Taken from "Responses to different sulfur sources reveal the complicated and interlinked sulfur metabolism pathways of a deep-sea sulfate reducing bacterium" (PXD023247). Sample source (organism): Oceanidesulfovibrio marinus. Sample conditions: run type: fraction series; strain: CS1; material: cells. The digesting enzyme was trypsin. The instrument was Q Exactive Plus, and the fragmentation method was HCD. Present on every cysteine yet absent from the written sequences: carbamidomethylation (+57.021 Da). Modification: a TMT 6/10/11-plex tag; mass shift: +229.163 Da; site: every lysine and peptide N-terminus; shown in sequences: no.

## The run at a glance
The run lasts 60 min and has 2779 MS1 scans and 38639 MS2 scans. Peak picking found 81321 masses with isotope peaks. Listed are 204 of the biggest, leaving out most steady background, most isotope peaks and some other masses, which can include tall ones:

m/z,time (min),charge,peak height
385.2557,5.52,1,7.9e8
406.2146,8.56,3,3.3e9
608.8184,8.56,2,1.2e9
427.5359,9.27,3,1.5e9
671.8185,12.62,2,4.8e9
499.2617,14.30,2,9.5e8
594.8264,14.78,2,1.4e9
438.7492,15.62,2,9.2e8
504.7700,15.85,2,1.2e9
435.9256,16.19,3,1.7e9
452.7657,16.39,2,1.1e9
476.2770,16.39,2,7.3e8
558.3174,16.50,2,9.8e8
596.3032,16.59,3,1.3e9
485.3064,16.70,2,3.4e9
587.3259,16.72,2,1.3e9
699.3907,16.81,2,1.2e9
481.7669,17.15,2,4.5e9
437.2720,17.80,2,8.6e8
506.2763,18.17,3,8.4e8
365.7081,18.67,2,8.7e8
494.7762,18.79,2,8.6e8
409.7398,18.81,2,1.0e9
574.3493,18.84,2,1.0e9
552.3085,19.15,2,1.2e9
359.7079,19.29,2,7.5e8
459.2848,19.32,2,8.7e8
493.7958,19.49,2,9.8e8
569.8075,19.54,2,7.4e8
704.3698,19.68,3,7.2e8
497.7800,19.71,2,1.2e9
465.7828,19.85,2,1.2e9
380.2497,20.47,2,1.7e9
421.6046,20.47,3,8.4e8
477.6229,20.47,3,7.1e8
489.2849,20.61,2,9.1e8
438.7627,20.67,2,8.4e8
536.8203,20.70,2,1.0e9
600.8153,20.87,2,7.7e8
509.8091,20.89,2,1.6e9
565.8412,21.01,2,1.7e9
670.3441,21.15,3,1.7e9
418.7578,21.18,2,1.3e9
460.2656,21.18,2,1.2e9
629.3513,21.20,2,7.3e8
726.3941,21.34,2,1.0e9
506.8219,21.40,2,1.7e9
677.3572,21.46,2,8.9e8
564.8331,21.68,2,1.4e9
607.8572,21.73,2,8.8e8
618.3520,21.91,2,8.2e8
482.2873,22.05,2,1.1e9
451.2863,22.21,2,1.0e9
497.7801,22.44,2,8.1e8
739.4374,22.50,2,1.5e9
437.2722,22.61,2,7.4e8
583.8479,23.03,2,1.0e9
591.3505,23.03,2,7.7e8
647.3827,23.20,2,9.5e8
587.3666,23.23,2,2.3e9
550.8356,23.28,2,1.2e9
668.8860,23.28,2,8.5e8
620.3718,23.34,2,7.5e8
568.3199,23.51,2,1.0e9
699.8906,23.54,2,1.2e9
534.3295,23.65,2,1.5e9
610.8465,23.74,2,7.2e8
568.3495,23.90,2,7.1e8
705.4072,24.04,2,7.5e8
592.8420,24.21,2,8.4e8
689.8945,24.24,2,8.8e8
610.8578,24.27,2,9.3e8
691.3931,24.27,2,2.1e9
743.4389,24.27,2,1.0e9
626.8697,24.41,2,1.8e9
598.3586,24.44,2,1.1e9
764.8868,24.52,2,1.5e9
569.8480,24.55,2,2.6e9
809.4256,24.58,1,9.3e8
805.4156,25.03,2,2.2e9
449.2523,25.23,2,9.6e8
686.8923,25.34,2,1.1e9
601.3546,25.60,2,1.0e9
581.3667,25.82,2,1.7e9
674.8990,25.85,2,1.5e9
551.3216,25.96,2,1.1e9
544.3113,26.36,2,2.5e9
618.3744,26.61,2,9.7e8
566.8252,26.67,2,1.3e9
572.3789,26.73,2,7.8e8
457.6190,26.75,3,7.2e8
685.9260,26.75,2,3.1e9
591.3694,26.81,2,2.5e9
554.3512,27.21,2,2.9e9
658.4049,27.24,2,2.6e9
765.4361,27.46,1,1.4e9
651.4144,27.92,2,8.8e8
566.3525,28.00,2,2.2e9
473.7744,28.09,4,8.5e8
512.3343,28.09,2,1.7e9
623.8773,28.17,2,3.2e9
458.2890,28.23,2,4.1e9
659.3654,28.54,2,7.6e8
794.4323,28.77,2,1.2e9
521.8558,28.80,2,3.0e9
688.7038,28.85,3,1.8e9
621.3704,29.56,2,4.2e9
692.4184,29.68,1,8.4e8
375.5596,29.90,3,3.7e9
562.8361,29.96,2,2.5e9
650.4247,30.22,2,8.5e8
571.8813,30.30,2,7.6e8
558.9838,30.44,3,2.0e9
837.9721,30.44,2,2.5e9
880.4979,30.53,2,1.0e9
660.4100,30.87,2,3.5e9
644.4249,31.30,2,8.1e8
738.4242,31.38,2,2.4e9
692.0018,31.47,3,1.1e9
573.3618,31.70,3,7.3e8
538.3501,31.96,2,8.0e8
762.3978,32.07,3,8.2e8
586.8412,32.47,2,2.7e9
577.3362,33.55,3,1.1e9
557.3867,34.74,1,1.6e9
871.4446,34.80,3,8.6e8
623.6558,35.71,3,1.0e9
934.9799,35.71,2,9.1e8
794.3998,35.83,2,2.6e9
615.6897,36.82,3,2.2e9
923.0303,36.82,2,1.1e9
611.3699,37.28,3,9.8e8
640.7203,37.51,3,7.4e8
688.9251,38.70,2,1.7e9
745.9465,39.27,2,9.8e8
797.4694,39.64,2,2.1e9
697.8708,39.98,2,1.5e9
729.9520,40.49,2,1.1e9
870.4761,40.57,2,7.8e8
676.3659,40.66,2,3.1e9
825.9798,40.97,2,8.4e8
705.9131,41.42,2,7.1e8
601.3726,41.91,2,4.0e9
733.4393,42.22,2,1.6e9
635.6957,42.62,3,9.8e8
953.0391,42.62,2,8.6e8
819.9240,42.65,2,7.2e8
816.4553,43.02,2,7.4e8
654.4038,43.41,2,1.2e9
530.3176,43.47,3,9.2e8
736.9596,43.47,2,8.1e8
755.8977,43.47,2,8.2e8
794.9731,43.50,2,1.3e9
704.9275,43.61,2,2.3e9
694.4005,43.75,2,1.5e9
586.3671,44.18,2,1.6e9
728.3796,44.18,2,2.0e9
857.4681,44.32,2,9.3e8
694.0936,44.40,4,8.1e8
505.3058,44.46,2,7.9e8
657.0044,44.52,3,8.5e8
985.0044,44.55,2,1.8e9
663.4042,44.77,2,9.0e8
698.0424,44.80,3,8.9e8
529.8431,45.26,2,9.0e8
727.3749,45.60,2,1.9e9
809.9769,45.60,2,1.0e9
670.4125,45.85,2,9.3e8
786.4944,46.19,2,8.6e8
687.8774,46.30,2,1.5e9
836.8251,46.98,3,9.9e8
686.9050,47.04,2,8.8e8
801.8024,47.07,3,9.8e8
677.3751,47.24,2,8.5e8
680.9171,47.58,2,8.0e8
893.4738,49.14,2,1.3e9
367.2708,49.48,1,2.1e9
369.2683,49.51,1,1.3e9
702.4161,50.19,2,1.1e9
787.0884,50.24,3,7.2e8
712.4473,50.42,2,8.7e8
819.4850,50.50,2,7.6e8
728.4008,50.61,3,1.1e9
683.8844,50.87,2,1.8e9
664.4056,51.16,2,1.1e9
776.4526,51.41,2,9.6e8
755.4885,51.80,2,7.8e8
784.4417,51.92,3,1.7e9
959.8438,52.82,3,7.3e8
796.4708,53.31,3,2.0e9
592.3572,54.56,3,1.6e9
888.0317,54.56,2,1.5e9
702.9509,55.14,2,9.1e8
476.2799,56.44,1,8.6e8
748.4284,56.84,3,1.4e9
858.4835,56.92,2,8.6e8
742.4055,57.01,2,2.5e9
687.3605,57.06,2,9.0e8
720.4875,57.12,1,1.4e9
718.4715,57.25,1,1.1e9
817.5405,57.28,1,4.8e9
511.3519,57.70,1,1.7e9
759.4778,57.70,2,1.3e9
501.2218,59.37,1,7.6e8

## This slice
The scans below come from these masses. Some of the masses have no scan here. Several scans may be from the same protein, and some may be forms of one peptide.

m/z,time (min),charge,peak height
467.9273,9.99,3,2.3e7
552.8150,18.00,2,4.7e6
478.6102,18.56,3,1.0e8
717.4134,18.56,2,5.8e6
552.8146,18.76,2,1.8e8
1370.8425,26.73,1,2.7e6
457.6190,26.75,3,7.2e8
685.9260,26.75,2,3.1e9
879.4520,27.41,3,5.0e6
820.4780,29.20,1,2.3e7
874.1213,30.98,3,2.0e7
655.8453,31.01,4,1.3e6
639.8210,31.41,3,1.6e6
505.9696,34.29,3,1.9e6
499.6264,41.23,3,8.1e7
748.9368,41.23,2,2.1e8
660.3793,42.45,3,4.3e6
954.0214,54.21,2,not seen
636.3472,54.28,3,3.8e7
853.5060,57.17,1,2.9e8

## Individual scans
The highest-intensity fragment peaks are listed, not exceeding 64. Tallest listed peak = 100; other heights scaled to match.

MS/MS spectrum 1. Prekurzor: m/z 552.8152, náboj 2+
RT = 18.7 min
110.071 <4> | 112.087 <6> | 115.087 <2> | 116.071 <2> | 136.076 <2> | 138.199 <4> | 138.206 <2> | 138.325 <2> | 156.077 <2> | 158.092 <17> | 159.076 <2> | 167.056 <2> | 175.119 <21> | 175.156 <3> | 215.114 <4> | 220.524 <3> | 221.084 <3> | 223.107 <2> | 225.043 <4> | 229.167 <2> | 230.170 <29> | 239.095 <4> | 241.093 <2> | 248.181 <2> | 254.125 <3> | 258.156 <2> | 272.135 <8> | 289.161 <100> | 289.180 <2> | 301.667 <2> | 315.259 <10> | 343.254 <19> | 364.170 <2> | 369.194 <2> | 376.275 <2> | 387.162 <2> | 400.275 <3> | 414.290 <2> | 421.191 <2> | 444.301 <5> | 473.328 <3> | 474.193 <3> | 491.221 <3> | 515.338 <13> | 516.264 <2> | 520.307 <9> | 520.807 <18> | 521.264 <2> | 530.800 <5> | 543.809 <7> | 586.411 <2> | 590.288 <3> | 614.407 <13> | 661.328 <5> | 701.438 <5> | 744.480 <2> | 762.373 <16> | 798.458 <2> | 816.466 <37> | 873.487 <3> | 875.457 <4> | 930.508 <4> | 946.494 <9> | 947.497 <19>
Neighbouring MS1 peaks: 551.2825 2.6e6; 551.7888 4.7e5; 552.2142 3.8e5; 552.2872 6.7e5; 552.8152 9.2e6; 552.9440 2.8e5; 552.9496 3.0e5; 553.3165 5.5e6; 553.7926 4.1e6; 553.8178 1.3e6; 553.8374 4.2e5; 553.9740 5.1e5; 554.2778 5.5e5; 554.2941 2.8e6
Interpreted peaks:
immonium R-NH3: 112.087
y(1)-NH3: 158.092
y(1): 175.119
y(2)-NH3: 215.114
whole tag: 230.170
y(3)-NH3: 272.135
y(3): 289.161
a(1): 315.259
b(1): 343.254
y(4)-NH3: 387.162
b(2): 444.301
y(5)-NH3: 474.193
y(5): 491.221
b(3): 515.338
prec-H2O++: 543.809
a(4): 586.411
y(6): 590.288
b(4): 614.407
y(7): 661.328
b(5): 701.438
y(8): 762.373
b(6)-H2O: 798.458
b(6): 816.466
b(7): 873.487
b(8): 930.508
Best hit: LTAVSDGGR [99%]

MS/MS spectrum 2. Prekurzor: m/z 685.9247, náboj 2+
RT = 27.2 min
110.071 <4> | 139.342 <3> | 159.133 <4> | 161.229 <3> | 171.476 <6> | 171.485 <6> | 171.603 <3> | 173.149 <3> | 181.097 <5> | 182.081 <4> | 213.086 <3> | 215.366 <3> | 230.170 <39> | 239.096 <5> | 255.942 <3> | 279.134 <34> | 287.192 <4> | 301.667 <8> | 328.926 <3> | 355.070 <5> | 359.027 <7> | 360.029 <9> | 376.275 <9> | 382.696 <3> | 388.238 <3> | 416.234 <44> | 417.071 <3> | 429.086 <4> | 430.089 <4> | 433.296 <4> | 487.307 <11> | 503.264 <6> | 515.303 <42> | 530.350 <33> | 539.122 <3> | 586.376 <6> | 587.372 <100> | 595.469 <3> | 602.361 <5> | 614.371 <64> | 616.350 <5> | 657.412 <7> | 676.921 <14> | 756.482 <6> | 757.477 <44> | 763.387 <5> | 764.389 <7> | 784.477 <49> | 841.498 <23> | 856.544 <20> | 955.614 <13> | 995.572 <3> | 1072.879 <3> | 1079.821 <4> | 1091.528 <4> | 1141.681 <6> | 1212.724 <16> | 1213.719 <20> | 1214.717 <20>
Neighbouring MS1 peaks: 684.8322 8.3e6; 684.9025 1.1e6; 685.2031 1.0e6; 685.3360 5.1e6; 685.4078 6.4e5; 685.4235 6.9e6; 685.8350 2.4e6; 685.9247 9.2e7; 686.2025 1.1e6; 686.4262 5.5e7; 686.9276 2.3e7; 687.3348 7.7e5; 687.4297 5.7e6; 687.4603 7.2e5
Interpreted peaks:
whole tag: 230.170
b(1): 287.192
y(1): 376.275
a(2): 388.238
b(2): 416.234
y(2): 433.296
a(3): 487.307
b(3): 515.303
y(3): 530.350
a(4): 586.376
y(4): 587.372
b(4): 614.371
prec-H2O++: 676.921
a(6): 756.482
y(6): 757.477
b(6): 784.477
b(7): 841.498
y(7): 856.544
y(8): 955.614
b(9): 995.572
Best hit: GEVVAVGPGK [99%]

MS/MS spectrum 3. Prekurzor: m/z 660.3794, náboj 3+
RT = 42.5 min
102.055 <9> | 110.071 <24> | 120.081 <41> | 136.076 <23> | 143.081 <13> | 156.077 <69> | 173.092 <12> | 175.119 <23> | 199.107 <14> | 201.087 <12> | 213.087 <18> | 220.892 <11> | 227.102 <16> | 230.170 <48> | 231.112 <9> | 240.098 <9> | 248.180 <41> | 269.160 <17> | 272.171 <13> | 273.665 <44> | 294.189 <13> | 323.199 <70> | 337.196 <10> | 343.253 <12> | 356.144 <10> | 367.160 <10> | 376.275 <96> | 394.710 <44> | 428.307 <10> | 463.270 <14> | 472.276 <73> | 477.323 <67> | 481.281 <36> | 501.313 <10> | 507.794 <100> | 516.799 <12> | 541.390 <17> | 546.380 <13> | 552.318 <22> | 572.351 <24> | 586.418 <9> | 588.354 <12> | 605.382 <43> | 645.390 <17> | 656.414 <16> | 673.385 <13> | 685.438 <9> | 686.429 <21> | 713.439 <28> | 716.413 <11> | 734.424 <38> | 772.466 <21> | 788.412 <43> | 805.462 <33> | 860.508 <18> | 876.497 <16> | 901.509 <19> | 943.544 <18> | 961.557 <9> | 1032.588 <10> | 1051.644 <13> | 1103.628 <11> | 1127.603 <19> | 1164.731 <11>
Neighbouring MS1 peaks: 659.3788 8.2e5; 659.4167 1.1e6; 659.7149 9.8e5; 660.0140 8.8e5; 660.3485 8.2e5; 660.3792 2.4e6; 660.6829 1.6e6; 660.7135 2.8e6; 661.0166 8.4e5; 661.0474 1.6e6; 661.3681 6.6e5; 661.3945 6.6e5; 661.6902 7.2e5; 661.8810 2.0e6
Interpreted peaks:
immonium E: 102.055
immonium F: 120.081
whole tag: 230.170
y(3)-H2O++: 294.189
y(1): 376.275
b(2): 428.307
y(2): 477.323
b(3): 541.390
y(3)-NH3: 588.354
y(3): 605.382
b(4): 656.414
b(5): 713.439
y(4)-H2O: 716.413
y(4): 734.424
y(5): 805.462
b(6): 860.508
y(6): 876.497
b(7)-H2O: 943.544
b(7): 961.557
b(8): 1032.588
b(9): 1103.628
Best hit: VVLDGFTAAAAEQTK [99%]

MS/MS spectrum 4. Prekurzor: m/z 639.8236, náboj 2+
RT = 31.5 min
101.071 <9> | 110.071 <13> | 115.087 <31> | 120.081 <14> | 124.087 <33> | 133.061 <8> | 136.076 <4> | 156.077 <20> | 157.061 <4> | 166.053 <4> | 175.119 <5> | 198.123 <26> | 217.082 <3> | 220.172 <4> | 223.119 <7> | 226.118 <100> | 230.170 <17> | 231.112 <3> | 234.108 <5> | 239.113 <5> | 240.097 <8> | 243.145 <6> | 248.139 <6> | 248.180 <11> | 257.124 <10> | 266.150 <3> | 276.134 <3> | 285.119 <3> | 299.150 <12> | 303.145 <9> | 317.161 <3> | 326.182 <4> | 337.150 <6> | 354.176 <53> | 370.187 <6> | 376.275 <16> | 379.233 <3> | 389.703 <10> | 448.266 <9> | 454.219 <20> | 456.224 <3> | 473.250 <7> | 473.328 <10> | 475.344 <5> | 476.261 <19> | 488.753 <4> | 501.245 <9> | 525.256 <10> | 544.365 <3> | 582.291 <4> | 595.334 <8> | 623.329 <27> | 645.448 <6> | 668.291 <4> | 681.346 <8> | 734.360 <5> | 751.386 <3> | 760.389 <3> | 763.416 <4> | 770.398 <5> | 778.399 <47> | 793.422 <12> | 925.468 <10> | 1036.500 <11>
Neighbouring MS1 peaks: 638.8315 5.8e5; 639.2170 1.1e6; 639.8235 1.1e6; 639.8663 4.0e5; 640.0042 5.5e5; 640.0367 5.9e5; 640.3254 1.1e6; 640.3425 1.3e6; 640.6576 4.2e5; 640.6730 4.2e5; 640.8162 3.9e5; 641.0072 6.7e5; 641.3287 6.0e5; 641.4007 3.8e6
Interpreted peaks: no ion series assigned
Best hit: unassigned

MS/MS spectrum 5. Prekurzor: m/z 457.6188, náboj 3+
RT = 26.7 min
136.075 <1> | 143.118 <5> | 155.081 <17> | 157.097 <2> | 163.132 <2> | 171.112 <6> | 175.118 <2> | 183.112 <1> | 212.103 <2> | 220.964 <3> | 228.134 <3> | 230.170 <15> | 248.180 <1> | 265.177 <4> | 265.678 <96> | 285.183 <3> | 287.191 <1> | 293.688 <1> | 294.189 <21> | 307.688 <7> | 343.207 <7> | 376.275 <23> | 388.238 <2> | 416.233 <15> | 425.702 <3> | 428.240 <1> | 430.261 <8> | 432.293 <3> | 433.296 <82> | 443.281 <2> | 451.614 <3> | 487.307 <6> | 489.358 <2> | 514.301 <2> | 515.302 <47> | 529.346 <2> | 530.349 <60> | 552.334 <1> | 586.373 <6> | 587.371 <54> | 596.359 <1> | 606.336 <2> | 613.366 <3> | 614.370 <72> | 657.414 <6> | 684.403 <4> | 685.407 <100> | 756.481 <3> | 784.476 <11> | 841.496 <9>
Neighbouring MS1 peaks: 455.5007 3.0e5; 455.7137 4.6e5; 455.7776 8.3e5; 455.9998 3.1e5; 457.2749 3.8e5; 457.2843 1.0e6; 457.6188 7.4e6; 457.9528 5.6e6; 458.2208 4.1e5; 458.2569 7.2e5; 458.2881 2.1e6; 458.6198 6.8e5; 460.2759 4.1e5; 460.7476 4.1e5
The same neutral mass as scan 2, at another charge. The peaks in common include scan 2's b(3), b(4), b(6), b(7), y(1), y(2), y(3) and y(4).
Interpreted peaks:
int VA-CO: 143.118
int GP: 155.081
int VG: 157.097
int VA: 171.112
int GPG: 212.103
int AVG: 228.134
whole tag: 230.170
y(3)++: 265.678
b(1): 287.191
y(4)++: 294.189
y(1): 376.275
a(2): 388.238
b(2): 416.233
y(2): 433.296
prec-H2O+++: 451.614
a(3): 487.307
b(3): 515.302
y(3): 530.349
a(4): 586.373
y(4): 587.371
b(4)-H2O: 596.359
b(4): 614.370
a(5): 657.414
b(5): 685.407
a(6): 756.481
b(6): 784.476
b(7): 841.496
Best hit: GEVVAVGPGK [99%]

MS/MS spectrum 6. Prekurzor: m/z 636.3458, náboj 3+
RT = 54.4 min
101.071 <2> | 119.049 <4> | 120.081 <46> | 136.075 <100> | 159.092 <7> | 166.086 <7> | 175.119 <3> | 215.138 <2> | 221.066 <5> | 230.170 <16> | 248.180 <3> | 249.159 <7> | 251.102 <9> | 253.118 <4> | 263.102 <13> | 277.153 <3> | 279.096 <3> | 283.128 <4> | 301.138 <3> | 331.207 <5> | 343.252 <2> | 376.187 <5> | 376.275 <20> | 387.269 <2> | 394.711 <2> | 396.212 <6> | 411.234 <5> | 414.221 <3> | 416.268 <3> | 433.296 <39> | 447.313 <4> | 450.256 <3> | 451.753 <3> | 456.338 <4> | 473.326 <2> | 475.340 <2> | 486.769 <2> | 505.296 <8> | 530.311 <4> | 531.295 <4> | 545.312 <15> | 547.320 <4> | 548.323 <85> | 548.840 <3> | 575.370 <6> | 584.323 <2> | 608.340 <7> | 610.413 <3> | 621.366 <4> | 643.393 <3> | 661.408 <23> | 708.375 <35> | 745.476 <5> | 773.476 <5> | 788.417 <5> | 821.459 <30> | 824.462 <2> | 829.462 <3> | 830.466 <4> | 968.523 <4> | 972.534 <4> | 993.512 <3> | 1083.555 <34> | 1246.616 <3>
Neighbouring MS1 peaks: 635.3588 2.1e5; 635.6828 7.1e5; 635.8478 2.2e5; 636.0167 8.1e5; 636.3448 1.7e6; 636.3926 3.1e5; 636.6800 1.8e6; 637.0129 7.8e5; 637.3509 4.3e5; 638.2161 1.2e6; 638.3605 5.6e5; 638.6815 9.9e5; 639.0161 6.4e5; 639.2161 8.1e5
Interpreted peaks:
immonium F: 120.081
immonium Y: 136.075
whole tag: 230.170
int YL-CO: 249.159
int DY-CO: 251.102
int FD: 263.102
int YL: 277.153
int DY: 279.096
y(4)++: 331.207
int LFD: 376.187
y(1): 376.275
b(2): 416.268
y(2): 433.296
y(3)-H2O: 530.311
y(3)-NH3: 531.295
b(3): 545.312
y(3): 548.323
y(4)-H2O: 643.393
y(4): 661.408
b(4): 708.375
b(5): 821.459
y(5): 824.462
b(6): 968.523
b(7): 1083.555
b(8): 1246.616
Best hit: SVEYLFDYLN[Deamidated]GK [99%]

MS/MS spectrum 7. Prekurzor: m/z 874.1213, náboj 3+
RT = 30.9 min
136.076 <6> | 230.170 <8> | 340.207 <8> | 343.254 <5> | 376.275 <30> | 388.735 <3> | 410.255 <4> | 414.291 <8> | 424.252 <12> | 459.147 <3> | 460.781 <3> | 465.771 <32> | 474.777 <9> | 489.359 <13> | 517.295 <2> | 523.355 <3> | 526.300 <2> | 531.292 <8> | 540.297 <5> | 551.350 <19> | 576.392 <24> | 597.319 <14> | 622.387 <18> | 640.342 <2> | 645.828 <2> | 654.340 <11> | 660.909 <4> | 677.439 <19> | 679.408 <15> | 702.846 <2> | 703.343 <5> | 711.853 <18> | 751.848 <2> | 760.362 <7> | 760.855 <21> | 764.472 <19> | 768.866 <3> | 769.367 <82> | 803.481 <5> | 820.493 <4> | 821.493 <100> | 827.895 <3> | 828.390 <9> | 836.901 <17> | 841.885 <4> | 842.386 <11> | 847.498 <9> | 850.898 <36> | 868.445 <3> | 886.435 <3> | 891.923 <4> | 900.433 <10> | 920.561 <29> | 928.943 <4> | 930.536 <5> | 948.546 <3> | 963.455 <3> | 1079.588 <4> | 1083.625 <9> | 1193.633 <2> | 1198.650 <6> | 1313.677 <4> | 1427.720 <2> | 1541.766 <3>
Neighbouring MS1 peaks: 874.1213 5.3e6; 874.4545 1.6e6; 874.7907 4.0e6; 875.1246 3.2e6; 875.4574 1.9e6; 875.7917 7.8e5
Interpreted peaks:
immonium Y: 136.076
whole tag: 230.170
b(5)++: 340.207
b(1): 343.254
y(1): 376.275
b(6)++: 388.735
b(2): 414.291
b(7)++: 424.252
int NNDD: 459.147
y(7)++: 460.781
b(8)-H2O++: 465.771
b(8)++: 474.777
y(2): 489.359
a(3): 523.355
b(9)-H2O++: 531.292
b(9)++: 540.297
b(3): 551.350
y(3): 576.392
b(10)++: 597.319
b(4): 622.387
b(11)-NH3++: 645.828
b(11)++: 654.340
y(4): 677.439
b(5): 679.408
b(12)-H2O++: 702.846
b(12)-NH3++: 703.343
b(12)++: 711.853
b(13)-H2O++: 760.362
b(13)-NH3++: 760.855
y(5): 764.472
b(13)++: 769.367
y(6)-H2O: 803.481
y(6): 821.493
y(13)-H2O++: 827.895
y(13)-NH3++: 828.390
y(13)++: 836.901
b(14)-NH3++: 842.386
b(7): 847.498
b(14)++: 850.898
prec-NH3+++: 868.445
b(15)-NH3++: 891.923
b(15)++: 900.433
y(7): 920.561
b(16)++: 928.943
b(8)-H2O: 930.536
b(8): 948.546
b(17)-H2O++: 963.455
b(9): 1079.588
y(8): 1083.625
b(10): 1193.633
y(9): 1198.650
y(10): 1313.677
y(11): 1427.720
y(12): 1541.766
Best hit: IAHAGPATMNNDDYVGSTSLK [99%]

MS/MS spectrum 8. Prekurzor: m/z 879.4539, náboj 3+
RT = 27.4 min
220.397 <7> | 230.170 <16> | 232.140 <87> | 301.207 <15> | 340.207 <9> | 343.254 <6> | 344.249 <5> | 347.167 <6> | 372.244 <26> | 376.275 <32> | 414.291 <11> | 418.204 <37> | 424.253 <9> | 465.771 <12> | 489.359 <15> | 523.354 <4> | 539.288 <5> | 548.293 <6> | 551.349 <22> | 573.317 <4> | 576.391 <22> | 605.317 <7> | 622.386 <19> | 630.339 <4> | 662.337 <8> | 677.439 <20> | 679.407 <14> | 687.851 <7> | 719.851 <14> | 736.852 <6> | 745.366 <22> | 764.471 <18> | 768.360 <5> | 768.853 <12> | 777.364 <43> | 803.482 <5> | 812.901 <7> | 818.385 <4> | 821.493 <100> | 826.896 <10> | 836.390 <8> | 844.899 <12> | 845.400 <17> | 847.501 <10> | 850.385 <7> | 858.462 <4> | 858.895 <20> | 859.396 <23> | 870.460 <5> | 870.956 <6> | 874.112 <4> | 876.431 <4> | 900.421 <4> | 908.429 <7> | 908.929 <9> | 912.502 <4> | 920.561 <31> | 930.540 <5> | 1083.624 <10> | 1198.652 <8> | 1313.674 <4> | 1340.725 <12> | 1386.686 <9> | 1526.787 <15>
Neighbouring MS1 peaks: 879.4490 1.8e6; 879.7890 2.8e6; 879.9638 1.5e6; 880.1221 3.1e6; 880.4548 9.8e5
Relative to scan 7, the neutral mass is about 16.00 Da heavier. Recurring here: scan 7's y(3), y(4), y(5), y(6), y(7), y(8), y(9) and y(10). Moved by the same mass, divided by the ion's charge: scan 7's b(9)++ to 548.293, b(10)++ to 605.317, b(11)++ to 662.337, b(12)++ to 719.851, b(13)++ to 777.364.
Interpreted peaks:
whole tag: 230.170
b(5)++: 340.207
b(1): 343.254
y(1): 376.275
b(2): 414.291
b(7)++: 424.253
b(8)-H2O++: 465.771
y(2): 489.359
a(3): 523.354
b(9)-H2O++: 539.288
b(9)++: 548.293
b(3): 551.349
y(3): 576.391
b(10)++: 605.317
b(4): 622.386
b(11)++: 662.337
y(4): 677.439
b(5): 679.407
b(12)++: 719.851
y(5): 764.471
b(13)-H2O++: 768.360
b(13)-NH3++: 768.853
b(13)++: 777.364
y(6)-H2O: 803.482
y(13)-CH4SO++: 812.901
y(6): 821.493
y(13)-NH3++: 836.390
y(13)++: 844.899
y(13)++ iso1: 845.400
b(7): 847.501
b(14)-NH3++: 850.385
b(14)++: 858.895
b(14)++ iso1: 859.396
b(15)++: 908.429
b(15)++ iso1: 908.929
y(7): 920.561
b(8)-H2O: 930.540
y(8): 1083.624
y(9): 1198.652
y(10): 1313.674
Best hit: IAHAGPATM[Oxidation]NNDDYVGSTSLK [99%]

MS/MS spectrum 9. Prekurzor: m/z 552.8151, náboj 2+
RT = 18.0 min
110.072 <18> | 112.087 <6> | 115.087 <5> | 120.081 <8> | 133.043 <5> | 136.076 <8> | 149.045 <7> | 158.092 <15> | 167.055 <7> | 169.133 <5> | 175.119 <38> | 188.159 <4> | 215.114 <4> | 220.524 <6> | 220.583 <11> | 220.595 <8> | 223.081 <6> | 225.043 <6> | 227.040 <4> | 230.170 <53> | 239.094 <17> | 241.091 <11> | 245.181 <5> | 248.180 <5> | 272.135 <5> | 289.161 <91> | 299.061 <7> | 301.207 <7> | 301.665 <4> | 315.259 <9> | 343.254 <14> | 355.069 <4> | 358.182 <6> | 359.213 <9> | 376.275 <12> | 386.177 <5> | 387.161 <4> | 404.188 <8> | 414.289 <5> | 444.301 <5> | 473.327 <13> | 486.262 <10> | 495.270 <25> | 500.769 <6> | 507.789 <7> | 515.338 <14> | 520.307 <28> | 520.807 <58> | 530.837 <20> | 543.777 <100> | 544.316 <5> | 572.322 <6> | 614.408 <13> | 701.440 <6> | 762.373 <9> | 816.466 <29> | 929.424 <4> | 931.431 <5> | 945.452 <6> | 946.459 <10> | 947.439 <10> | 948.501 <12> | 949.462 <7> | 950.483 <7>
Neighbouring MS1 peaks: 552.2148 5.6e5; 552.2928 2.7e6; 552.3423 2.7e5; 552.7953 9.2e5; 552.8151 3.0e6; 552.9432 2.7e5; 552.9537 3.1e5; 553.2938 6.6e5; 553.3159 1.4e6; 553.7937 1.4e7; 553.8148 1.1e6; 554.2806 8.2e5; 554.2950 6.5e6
Same precursor as scan 1. The peaks in common include that scan's b(2), b(3), b(4), b(5), b(6), y(1), y(3) and y(8).
Interpreted peaks:
immonium R-NH3: 112.087
y(1)-NH3: 158.092
y(1): 175.119
y(2)-NH3: 215.114
whole tag: 230.170
y(3)-NH3: 272.135
y(3): 289.161
a(1): 315.259
b(1): 343.254
y(4)-H2O: 386.177
y(4)-NH3: 387.161
y(4): 404.188
b(2): 444.301
b(3): 515.338
b(4): 614.408
b(5): 701.440
y(8): 762.373
b(6): 816.466
Best hit: LTAVSDGGR [99%]

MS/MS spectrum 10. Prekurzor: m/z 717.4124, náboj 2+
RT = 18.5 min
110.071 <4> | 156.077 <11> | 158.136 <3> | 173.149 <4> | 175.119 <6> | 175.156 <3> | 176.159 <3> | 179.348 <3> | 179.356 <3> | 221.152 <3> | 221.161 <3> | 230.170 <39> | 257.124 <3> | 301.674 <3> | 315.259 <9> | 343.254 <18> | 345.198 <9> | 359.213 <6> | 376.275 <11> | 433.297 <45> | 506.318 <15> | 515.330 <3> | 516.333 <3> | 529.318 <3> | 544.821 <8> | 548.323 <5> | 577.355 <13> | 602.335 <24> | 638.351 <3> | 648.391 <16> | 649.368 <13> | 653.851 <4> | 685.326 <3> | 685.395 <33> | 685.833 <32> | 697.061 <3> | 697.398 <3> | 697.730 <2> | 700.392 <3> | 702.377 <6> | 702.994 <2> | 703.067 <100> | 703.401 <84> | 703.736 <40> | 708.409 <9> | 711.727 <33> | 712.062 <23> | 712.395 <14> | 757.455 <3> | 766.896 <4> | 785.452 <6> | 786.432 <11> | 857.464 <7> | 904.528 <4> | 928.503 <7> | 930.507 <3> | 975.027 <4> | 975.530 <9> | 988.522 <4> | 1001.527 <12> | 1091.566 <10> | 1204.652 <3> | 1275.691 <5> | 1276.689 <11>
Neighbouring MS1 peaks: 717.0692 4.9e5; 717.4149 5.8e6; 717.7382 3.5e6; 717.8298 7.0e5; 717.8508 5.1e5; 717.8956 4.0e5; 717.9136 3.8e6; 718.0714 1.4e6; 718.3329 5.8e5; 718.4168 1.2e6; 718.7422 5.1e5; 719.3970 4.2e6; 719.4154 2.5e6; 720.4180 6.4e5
Interpreted peaks:
immonium H: 110.071
whole tag: 230.170
a(1): 315.259
b(1): 343.254
y(1): 376.275
y(2): 433.297
b(2): 506.318
y(3): 548.323
b(3): 577.355
b(4): 648.391
y(4): 649.368
prec-H2O++: 708.409
a(5): 757.455
b(5): 785.452
y(5): 786.432
y(6): 857.464
y(7): 928.503
b(7): 1001.527
y(8): 1091.566
Best hit: LYAAHTDGK [99%]

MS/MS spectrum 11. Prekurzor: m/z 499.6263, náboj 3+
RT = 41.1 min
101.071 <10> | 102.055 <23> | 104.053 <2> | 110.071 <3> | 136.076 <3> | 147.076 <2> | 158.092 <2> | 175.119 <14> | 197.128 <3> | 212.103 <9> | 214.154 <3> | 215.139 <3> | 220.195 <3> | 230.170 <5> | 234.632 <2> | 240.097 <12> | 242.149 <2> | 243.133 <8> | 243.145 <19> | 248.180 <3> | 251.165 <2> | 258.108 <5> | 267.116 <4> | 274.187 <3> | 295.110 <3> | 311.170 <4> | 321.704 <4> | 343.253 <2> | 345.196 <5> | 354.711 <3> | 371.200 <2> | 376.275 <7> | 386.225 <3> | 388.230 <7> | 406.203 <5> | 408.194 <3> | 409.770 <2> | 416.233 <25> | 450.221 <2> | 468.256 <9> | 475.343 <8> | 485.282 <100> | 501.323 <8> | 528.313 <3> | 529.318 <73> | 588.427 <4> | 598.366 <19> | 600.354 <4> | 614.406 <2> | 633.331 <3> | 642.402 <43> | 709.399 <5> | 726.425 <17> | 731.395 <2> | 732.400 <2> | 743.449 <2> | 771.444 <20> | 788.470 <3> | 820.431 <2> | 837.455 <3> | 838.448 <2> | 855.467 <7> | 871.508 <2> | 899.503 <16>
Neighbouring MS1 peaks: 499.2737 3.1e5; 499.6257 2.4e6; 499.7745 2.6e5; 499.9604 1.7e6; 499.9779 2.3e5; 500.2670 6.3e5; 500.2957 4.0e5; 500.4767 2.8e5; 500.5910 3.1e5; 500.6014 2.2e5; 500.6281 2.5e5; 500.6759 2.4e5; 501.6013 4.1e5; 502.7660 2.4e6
Interpreted peaks:
immonium Q: 101.071
immonium E: 102.055
y(1)-NH3: 158.092
y(1): 175.119
int PN: 212.103
int QL-CO: 214.154
int LE-CO: 215.139
whole tag: 230.170
y(4)-NH3++: 234.632
int EQ-H2O: 240.097
int QL: 242.149
int LE: 243.133
y(4)++: 243.145
int EQ: 258.108
y(2): 274.187
int PNV: 311.170
b(1): 345.196
y(3)-NH3: 371.200
y(3): 388.230
b(2): 416.233
y(4)-NH3: 468.256
y(4): 485.282
a(3): 501.323
b(3): 529.318
y(5): 598.366
a(4): 614.406
b(4): 642.402
y(6)-NH3: 709.399
y(6): 726.425
a(5): 743.449
b(5): 771.444
y(7)-H2O: 837.455
y(7)-NH3: 838.448
y(7): 855.467
a(6): 871.508
b(6): 899.503
Best hit: DAILEQLPNVR [99%]

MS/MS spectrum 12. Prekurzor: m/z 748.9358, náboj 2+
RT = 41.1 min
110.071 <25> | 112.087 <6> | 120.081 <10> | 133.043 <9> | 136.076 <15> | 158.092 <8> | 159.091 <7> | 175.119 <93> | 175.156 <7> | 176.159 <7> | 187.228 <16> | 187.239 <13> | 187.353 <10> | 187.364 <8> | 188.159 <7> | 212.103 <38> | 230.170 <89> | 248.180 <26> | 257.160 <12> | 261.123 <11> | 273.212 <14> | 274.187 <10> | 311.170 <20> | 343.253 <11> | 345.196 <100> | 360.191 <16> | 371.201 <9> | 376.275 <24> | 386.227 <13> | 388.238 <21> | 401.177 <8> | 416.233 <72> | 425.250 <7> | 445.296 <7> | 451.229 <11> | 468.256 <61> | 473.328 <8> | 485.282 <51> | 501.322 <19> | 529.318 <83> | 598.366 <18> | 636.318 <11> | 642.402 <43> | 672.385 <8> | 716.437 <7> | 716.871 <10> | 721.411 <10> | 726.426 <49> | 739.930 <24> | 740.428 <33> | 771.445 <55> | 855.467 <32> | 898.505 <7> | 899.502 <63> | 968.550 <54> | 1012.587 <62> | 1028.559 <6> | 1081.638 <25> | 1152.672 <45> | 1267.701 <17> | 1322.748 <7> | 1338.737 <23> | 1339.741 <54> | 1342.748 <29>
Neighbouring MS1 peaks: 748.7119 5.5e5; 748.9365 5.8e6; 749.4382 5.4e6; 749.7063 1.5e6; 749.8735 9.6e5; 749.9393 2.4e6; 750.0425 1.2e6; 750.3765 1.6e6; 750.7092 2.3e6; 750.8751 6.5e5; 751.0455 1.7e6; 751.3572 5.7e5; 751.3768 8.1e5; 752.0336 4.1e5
The same neutral mass as scan 11, at another charge and at about the same time. Recurring here: that scan's b(5), b(6), y(1), y(2), y(4), y(5), y(6) and y(7).
Interpreted peaks:
immonium R-NH3: 112.087
y(1)-NH3: 158.092
y(1): 175.119
int PN: 212.103
whole tag: 230.170
y(2)-NH3: 257.160
y(2): 274.187
int PNV: 311.170
b(1): 345.196
y(3)-NH3: 371.201
b(2): 416.233
y(4)-NH3: 468.256
y(4): 485.282
a(3): 501.322
b(3): 529.318
y(5): 598.366
b(4): 642.402
y(6): 726.426
prec-H2O++: 739.930
prec-NH3++: 740.428
b(5): 771.445
y(7): 855.467
b(6): 899.502
y(8): 968.550
b(7): 1012.587
y(9): 1081.638
y(10): 1152.672
b(10): 1322.748
Best hit: DAILEQLPNVR [99%]

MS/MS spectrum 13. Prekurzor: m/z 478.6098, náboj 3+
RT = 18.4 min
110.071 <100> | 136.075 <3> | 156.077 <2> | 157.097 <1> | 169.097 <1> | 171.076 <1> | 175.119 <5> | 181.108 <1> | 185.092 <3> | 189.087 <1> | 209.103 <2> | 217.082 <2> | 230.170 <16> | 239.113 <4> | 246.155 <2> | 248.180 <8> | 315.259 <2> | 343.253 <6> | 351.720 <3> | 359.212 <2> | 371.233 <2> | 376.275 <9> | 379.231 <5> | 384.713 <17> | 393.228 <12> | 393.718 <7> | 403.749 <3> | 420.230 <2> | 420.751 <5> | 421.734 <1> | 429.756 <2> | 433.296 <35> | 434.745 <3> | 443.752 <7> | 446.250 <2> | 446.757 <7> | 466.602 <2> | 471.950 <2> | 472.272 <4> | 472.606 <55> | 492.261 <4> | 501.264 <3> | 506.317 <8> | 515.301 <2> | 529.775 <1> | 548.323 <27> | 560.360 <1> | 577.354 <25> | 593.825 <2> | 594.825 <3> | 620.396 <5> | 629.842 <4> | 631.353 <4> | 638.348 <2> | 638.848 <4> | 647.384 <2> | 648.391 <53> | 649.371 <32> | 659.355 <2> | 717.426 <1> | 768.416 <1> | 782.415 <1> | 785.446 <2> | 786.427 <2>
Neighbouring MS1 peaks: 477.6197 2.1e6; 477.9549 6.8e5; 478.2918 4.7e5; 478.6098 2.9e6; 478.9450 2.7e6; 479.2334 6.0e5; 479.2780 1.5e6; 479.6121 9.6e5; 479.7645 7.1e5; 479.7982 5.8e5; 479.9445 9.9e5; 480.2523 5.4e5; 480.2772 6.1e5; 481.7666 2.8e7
The same neutral mass as scan 10, at another charge and at about the same time. The peaks in common include that scan's b(3), b(4), b(5), y(1), y(2), y(3), y(4) and y(5).
Interpreted peaks:
immonium H: 110.071
immonium Y: 136.075
int AH-CO: 181.108
int TD-CO: 189.087
int AH: 209.103
int TD: 217.082
whole tag: 230.170
int HT: 239.113
a(1): 315.259
b(1): 343.253
y(1): 376.275
y(5)-H2O++: 384.713
b(5)++: 393.228
y(5)++: 393.718
y(6)-H2O++: 420.230
y(2): 433.296
b(6)-H2O++: 434.745
b(6)++: 443.752
prec-H2O+++: 472.606
b(7)-H2O++: 492.261
b(7)++: 501.264
b(2): 506.317
b(8)++: 529.775
y(3): 548.323
b(3): 577.354
a(4): 620.396
b(4): 648.391
y(4): 649.371
y(5)-H2O: 768.416
b(5): 785.446
y(5): 786.427
Best hit: LYAAHTDGK [99%]

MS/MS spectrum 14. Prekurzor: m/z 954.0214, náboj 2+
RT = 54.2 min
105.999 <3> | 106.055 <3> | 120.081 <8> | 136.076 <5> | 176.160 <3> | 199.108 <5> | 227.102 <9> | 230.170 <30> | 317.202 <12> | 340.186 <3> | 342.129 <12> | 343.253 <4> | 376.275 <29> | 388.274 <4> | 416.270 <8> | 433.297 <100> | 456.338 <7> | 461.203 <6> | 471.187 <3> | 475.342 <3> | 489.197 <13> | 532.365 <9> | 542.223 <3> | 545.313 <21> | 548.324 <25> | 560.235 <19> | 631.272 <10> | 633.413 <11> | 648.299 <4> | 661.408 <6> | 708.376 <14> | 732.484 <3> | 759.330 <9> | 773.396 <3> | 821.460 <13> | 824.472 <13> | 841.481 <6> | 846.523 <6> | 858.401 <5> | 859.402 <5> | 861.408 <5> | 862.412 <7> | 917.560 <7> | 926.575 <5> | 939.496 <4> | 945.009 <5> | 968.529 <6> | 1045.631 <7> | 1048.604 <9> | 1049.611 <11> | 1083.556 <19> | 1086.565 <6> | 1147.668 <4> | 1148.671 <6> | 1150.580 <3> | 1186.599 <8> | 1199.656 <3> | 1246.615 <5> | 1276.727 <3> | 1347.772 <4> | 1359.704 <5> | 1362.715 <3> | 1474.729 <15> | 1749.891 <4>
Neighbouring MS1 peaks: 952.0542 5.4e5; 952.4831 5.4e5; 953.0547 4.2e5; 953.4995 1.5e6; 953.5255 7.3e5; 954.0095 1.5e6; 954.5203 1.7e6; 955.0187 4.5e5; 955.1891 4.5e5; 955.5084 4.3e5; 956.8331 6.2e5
The same neutral mass as scan 6, at another charge and at about the same time. Recurring here: that scan's b(6), b(7), b(8), y(1), y(2), y(3), y(4) and y(5).
Interpreted peaks:
immonium F: 120.081
immonium Y: 136.076
whole tag: 230.170
b(1): 317.202
y(1): 376.275
a(2): 388.274
b(2): 416.270
y(2): 433.297
b(3): 545.313
y(3): 548.324
y(4): 661.408
b(4): 708.376
b(5): 821.460
y(5): 824.472
y(6): 939.496
prec-H2O++: 945.009
b(6): 968.529
b(7): 1083.556
y(7): 1086.565
y(8): 1199.656
b(8): 1246.615
b(9): 1359.704
y(9): 1362.715
b(10): 1474.729
Best hit: SVEYLFDYLN[Deamidated]GK [90%]

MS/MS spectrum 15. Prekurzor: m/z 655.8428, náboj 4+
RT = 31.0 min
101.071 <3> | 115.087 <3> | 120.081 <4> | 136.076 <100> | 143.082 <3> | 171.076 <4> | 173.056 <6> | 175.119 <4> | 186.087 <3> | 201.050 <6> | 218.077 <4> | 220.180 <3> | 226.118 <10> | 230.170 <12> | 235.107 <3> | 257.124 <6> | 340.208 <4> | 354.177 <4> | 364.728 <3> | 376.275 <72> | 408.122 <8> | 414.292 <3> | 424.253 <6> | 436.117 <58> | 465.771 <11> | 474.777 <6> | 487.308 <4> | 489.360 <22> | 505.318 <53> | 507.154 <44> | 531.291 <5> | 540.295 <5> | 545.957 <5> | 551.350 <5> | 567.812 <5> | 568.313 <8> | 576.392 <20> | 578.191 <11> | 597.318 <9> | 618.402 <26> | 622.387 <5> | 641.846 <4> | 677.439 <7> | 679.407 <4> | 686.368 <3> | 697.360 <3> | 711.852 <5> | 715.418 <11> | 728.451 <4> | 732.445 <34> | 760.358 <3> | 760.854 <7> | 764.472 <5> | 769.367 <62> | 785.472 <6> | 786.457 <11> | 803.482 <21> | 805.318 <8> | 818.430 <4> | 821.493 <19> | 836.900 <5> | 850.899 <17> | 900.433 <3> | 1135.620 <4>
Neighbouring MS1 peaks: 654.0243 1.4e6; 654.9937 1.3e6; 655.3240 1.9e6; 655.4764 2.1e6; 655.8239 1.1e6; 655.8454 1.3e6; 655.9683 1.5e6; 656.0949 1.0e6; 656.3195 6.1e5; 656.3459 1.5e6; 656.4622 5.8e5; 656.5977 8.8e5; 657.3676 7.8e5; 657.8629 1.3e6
Same neutral mass as scan 7, in a different charge state and at about the same time. Recurring here: scan 7's b(15)++, y(1), y(2), y(3), y(4), y(5), y(6) and y(13)++.
Interpreted peaks:
immonium Y: 136.076
int AGP: 226.118
whole tag: 230.170
b(5)++: 340.208
y(1): 376.275
b(2): 414.292
b(7)++: 424.253
b(8)-H2O++: 465.771
b(8)++: 474.777
y(2): 489.360
b(9)-H2O++: 531.291
b(9)++: 540.295
b(3): 551.350
y(3): 576.392
b(10)++: 597.318
b(4): 622.387
y(4): 677.439
b(5): 679.407
b(12)++: 711.852
b(13)-H2O++: 760.358
b(13)-NH3++: 760.854
y(5): 764.472
b(13)++: 769.367
y(6)-H2O: 803.482
y(6): 821.493
y(13)++: 836.900
b(14)++: 850.899
b(15)++: 900.433
Best hit: IAHAGPATMNNDDYVGSTSLK [99%]

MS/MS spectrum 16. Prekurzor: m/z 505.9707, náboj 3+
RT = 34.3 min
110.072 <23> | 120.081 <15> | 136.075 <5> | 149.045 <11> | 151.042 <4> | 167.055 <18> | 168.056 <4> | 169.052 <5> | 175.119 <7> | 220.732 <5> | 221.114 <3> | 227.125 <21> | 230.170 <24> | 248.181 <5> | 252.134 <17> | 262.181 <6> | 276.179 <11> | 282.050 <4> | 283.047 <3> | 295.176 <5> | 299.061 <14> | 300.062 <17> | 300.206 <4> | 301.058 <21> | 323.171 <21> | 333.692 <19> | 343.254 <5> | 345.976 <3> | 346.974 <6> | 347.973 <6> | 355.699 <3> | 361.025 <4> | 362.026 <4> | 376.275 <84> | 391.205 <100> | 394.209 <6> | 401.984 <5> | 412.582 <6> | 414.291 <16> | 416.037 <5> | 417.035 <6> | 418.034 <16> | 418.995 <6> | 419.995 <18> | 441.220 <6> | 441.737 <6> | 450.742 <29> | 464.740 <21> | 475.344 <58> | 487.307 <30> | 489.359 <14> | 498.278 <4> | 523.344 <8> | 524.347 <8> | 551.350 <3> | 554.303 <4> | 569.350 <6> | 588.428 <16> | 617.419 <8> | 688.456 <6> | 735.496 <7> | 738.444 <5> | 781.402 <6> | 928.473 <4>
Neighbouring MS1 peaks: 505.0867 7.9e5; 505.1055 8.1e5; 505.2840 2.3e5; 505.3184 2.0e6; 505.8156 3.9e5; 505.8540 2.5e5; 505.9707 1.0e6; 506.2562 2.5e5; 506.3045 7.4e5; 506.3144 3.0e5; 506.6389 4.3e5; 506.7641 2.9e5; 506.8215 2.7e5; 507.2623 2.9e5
Interpreted peaks:
immonium H: 110.072
immonium F: 120.081
whole tag: 230.170
b(3)++: 276.179
b(4)++: 333.692
y(1): 376.275
b(5)++: 391.205
b(2): 414.291
b(6)++: 464.740
y(2): 475.344
b(3): 551.350
y(3): 588.428
y(4): 735.496
b(5): 781.402
b(6): 928.473
Best hit: ALHDDFIVK [98%]

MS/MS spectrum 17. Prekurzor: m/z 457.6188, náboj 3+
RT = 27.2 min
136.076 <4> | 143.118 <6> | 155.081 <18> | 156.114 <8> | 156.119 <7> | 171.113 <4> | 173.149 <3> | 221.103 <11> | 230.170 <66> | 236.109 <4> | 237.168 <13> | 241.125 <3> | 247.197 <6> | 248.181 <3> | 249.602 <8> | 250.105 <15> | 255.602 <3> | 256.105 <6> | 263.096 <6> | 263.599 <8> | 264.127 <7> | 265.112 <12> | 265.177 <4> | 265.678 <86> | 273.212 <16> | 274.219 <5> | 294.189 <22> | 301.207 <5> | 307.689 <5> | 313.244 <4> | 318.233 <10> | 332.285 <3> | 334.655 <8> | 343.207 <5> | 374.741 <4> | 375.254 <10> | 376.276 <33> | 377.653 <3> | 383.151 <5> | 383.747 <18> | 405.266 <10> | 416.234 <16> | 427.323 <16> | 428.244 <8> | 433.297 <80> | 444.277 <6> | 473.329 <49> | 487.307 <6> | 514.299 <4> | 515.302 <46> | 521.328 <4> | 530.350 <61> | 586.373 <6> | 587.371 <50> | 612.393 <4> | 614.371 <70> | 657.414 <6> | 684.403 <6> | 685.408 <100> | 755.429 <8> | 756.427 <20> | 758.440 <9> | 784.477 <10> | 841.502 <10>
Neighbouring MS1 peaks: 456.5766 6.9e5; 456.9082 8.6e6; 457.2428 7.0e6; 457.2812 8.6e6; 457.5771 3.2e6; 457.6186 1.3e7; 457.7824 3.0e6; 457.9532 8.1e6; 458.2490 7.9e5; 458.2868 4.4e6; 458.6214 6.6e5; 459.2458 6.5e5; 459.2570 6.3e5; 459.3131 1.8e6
Same precursor as scan 5. The peaks in common include that scan's b(6), b(7), y(1), y(2), y(3), y(3)++, y(4) and y(4)++.
Interpreted peaks:
int VA-CO: 143.118
int GP: 155.081
int VA: 171.113
whole tag: 230.170
y(3)++: 265.678
y(4)++: 294.189
y(1): 376.276
b(2): 416.234
y(2): 433.297
a(3): 487.307
b(3): 515.302
y(3): 530.350
a(4): 586.373
y(4): 587.371
b(4): 614.371
a(5): 657.414
b(5): 685.408
b(6): 784.477
b(7): 841.502
Best hit: GEVVAVGPGK [99%]

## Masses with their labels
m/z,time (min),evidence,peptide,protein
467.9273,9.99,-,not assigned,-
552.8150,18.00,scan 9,LTAVSDGGR,"Tripartite ATP-independent transporter solute receptor, DctP family (A0ABX6NGK5)"
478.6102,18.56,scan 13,LYAAHTDGK,Hemerythrin (A0A6P1ZJ82)
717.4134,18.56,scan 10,LYAAHTDGK,Hemerythrin (A0A6P1ZJ82)
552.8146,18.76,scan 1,LTAVSDGGR,"Tripartite ATP-independent transporter solute receptor, DctP family (A0ABX6NGK5)"
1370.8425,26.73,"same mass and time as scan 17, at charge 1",GEVVAVGPGK,groES
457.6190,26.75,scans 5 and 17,GEVVAVGPGK,groES
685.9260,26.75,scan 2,GEVVAVGPGK,groES
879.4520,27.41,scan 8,IAHAGPATM[Oxidation]NNDDYVGSTSLK,"Tripartite ATP-independent transporter solute receptor, DctP family (A0ABX6NGK5)"
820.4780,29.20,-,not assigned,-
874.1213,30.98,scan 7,IAHAGPATMNNDDYVGSTSLK,"Tripartite ATP-independent transporter solute receptor, DctP family (A0ABX6NGK5)"
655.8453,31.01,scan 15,IAHAGPATMNNDDYVGSTSLK,"Tripartite ATP-independent transporter solute receptor, DctP family (A0ABX6NGK5)"
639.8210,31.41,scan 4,not assigned,-
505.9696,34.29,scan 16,ALHDDFIVK,Hemerythrin (A0A6P1ZJ82)
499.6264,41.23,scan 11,DAILEQLPNVR,"Tripartite ATP-independent transporter solute receptor, DctP family (A0ABX6NGK5)"
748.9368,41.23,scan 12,DAILEQLPNVR,"Tripartite ATP-independent transporter solute receptor, DctP family (A0ABX6NGK5)"
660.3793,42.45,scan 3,VVLDGFTAAAAEQTK,"Tripartite ATP-independent transporter solute receptor, DctP family (A0ABX6NGK5)"
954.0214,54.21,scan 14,SVEYLFDYLN[Deamidated]GK,Hemerythrin (A0A6P1ZJ82)
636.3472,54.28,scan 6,SVEYLFDYLN[Deamidated]GK,Hemerythrin (A0A6P1ZJ82)
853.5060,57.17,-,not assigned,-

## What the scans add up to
- Scans 1, 3, 7, 8, 9, 11, 12 and 15: 4 peptides of Tripartite ATP-independent transporter solute receptor, DctP family (E8L03_12825, A0ABX6NGK5). These scans cover residues 41-61, 143-162 and 271-285 of its 353 residues.
- Scans 6, 10, 13, 14 and 16: 3 peptides of Hemerythrin (DQK91_08710, A0A6P1ZJ82). These scans cover residues 31-39 and 79-99 of its 136 residues.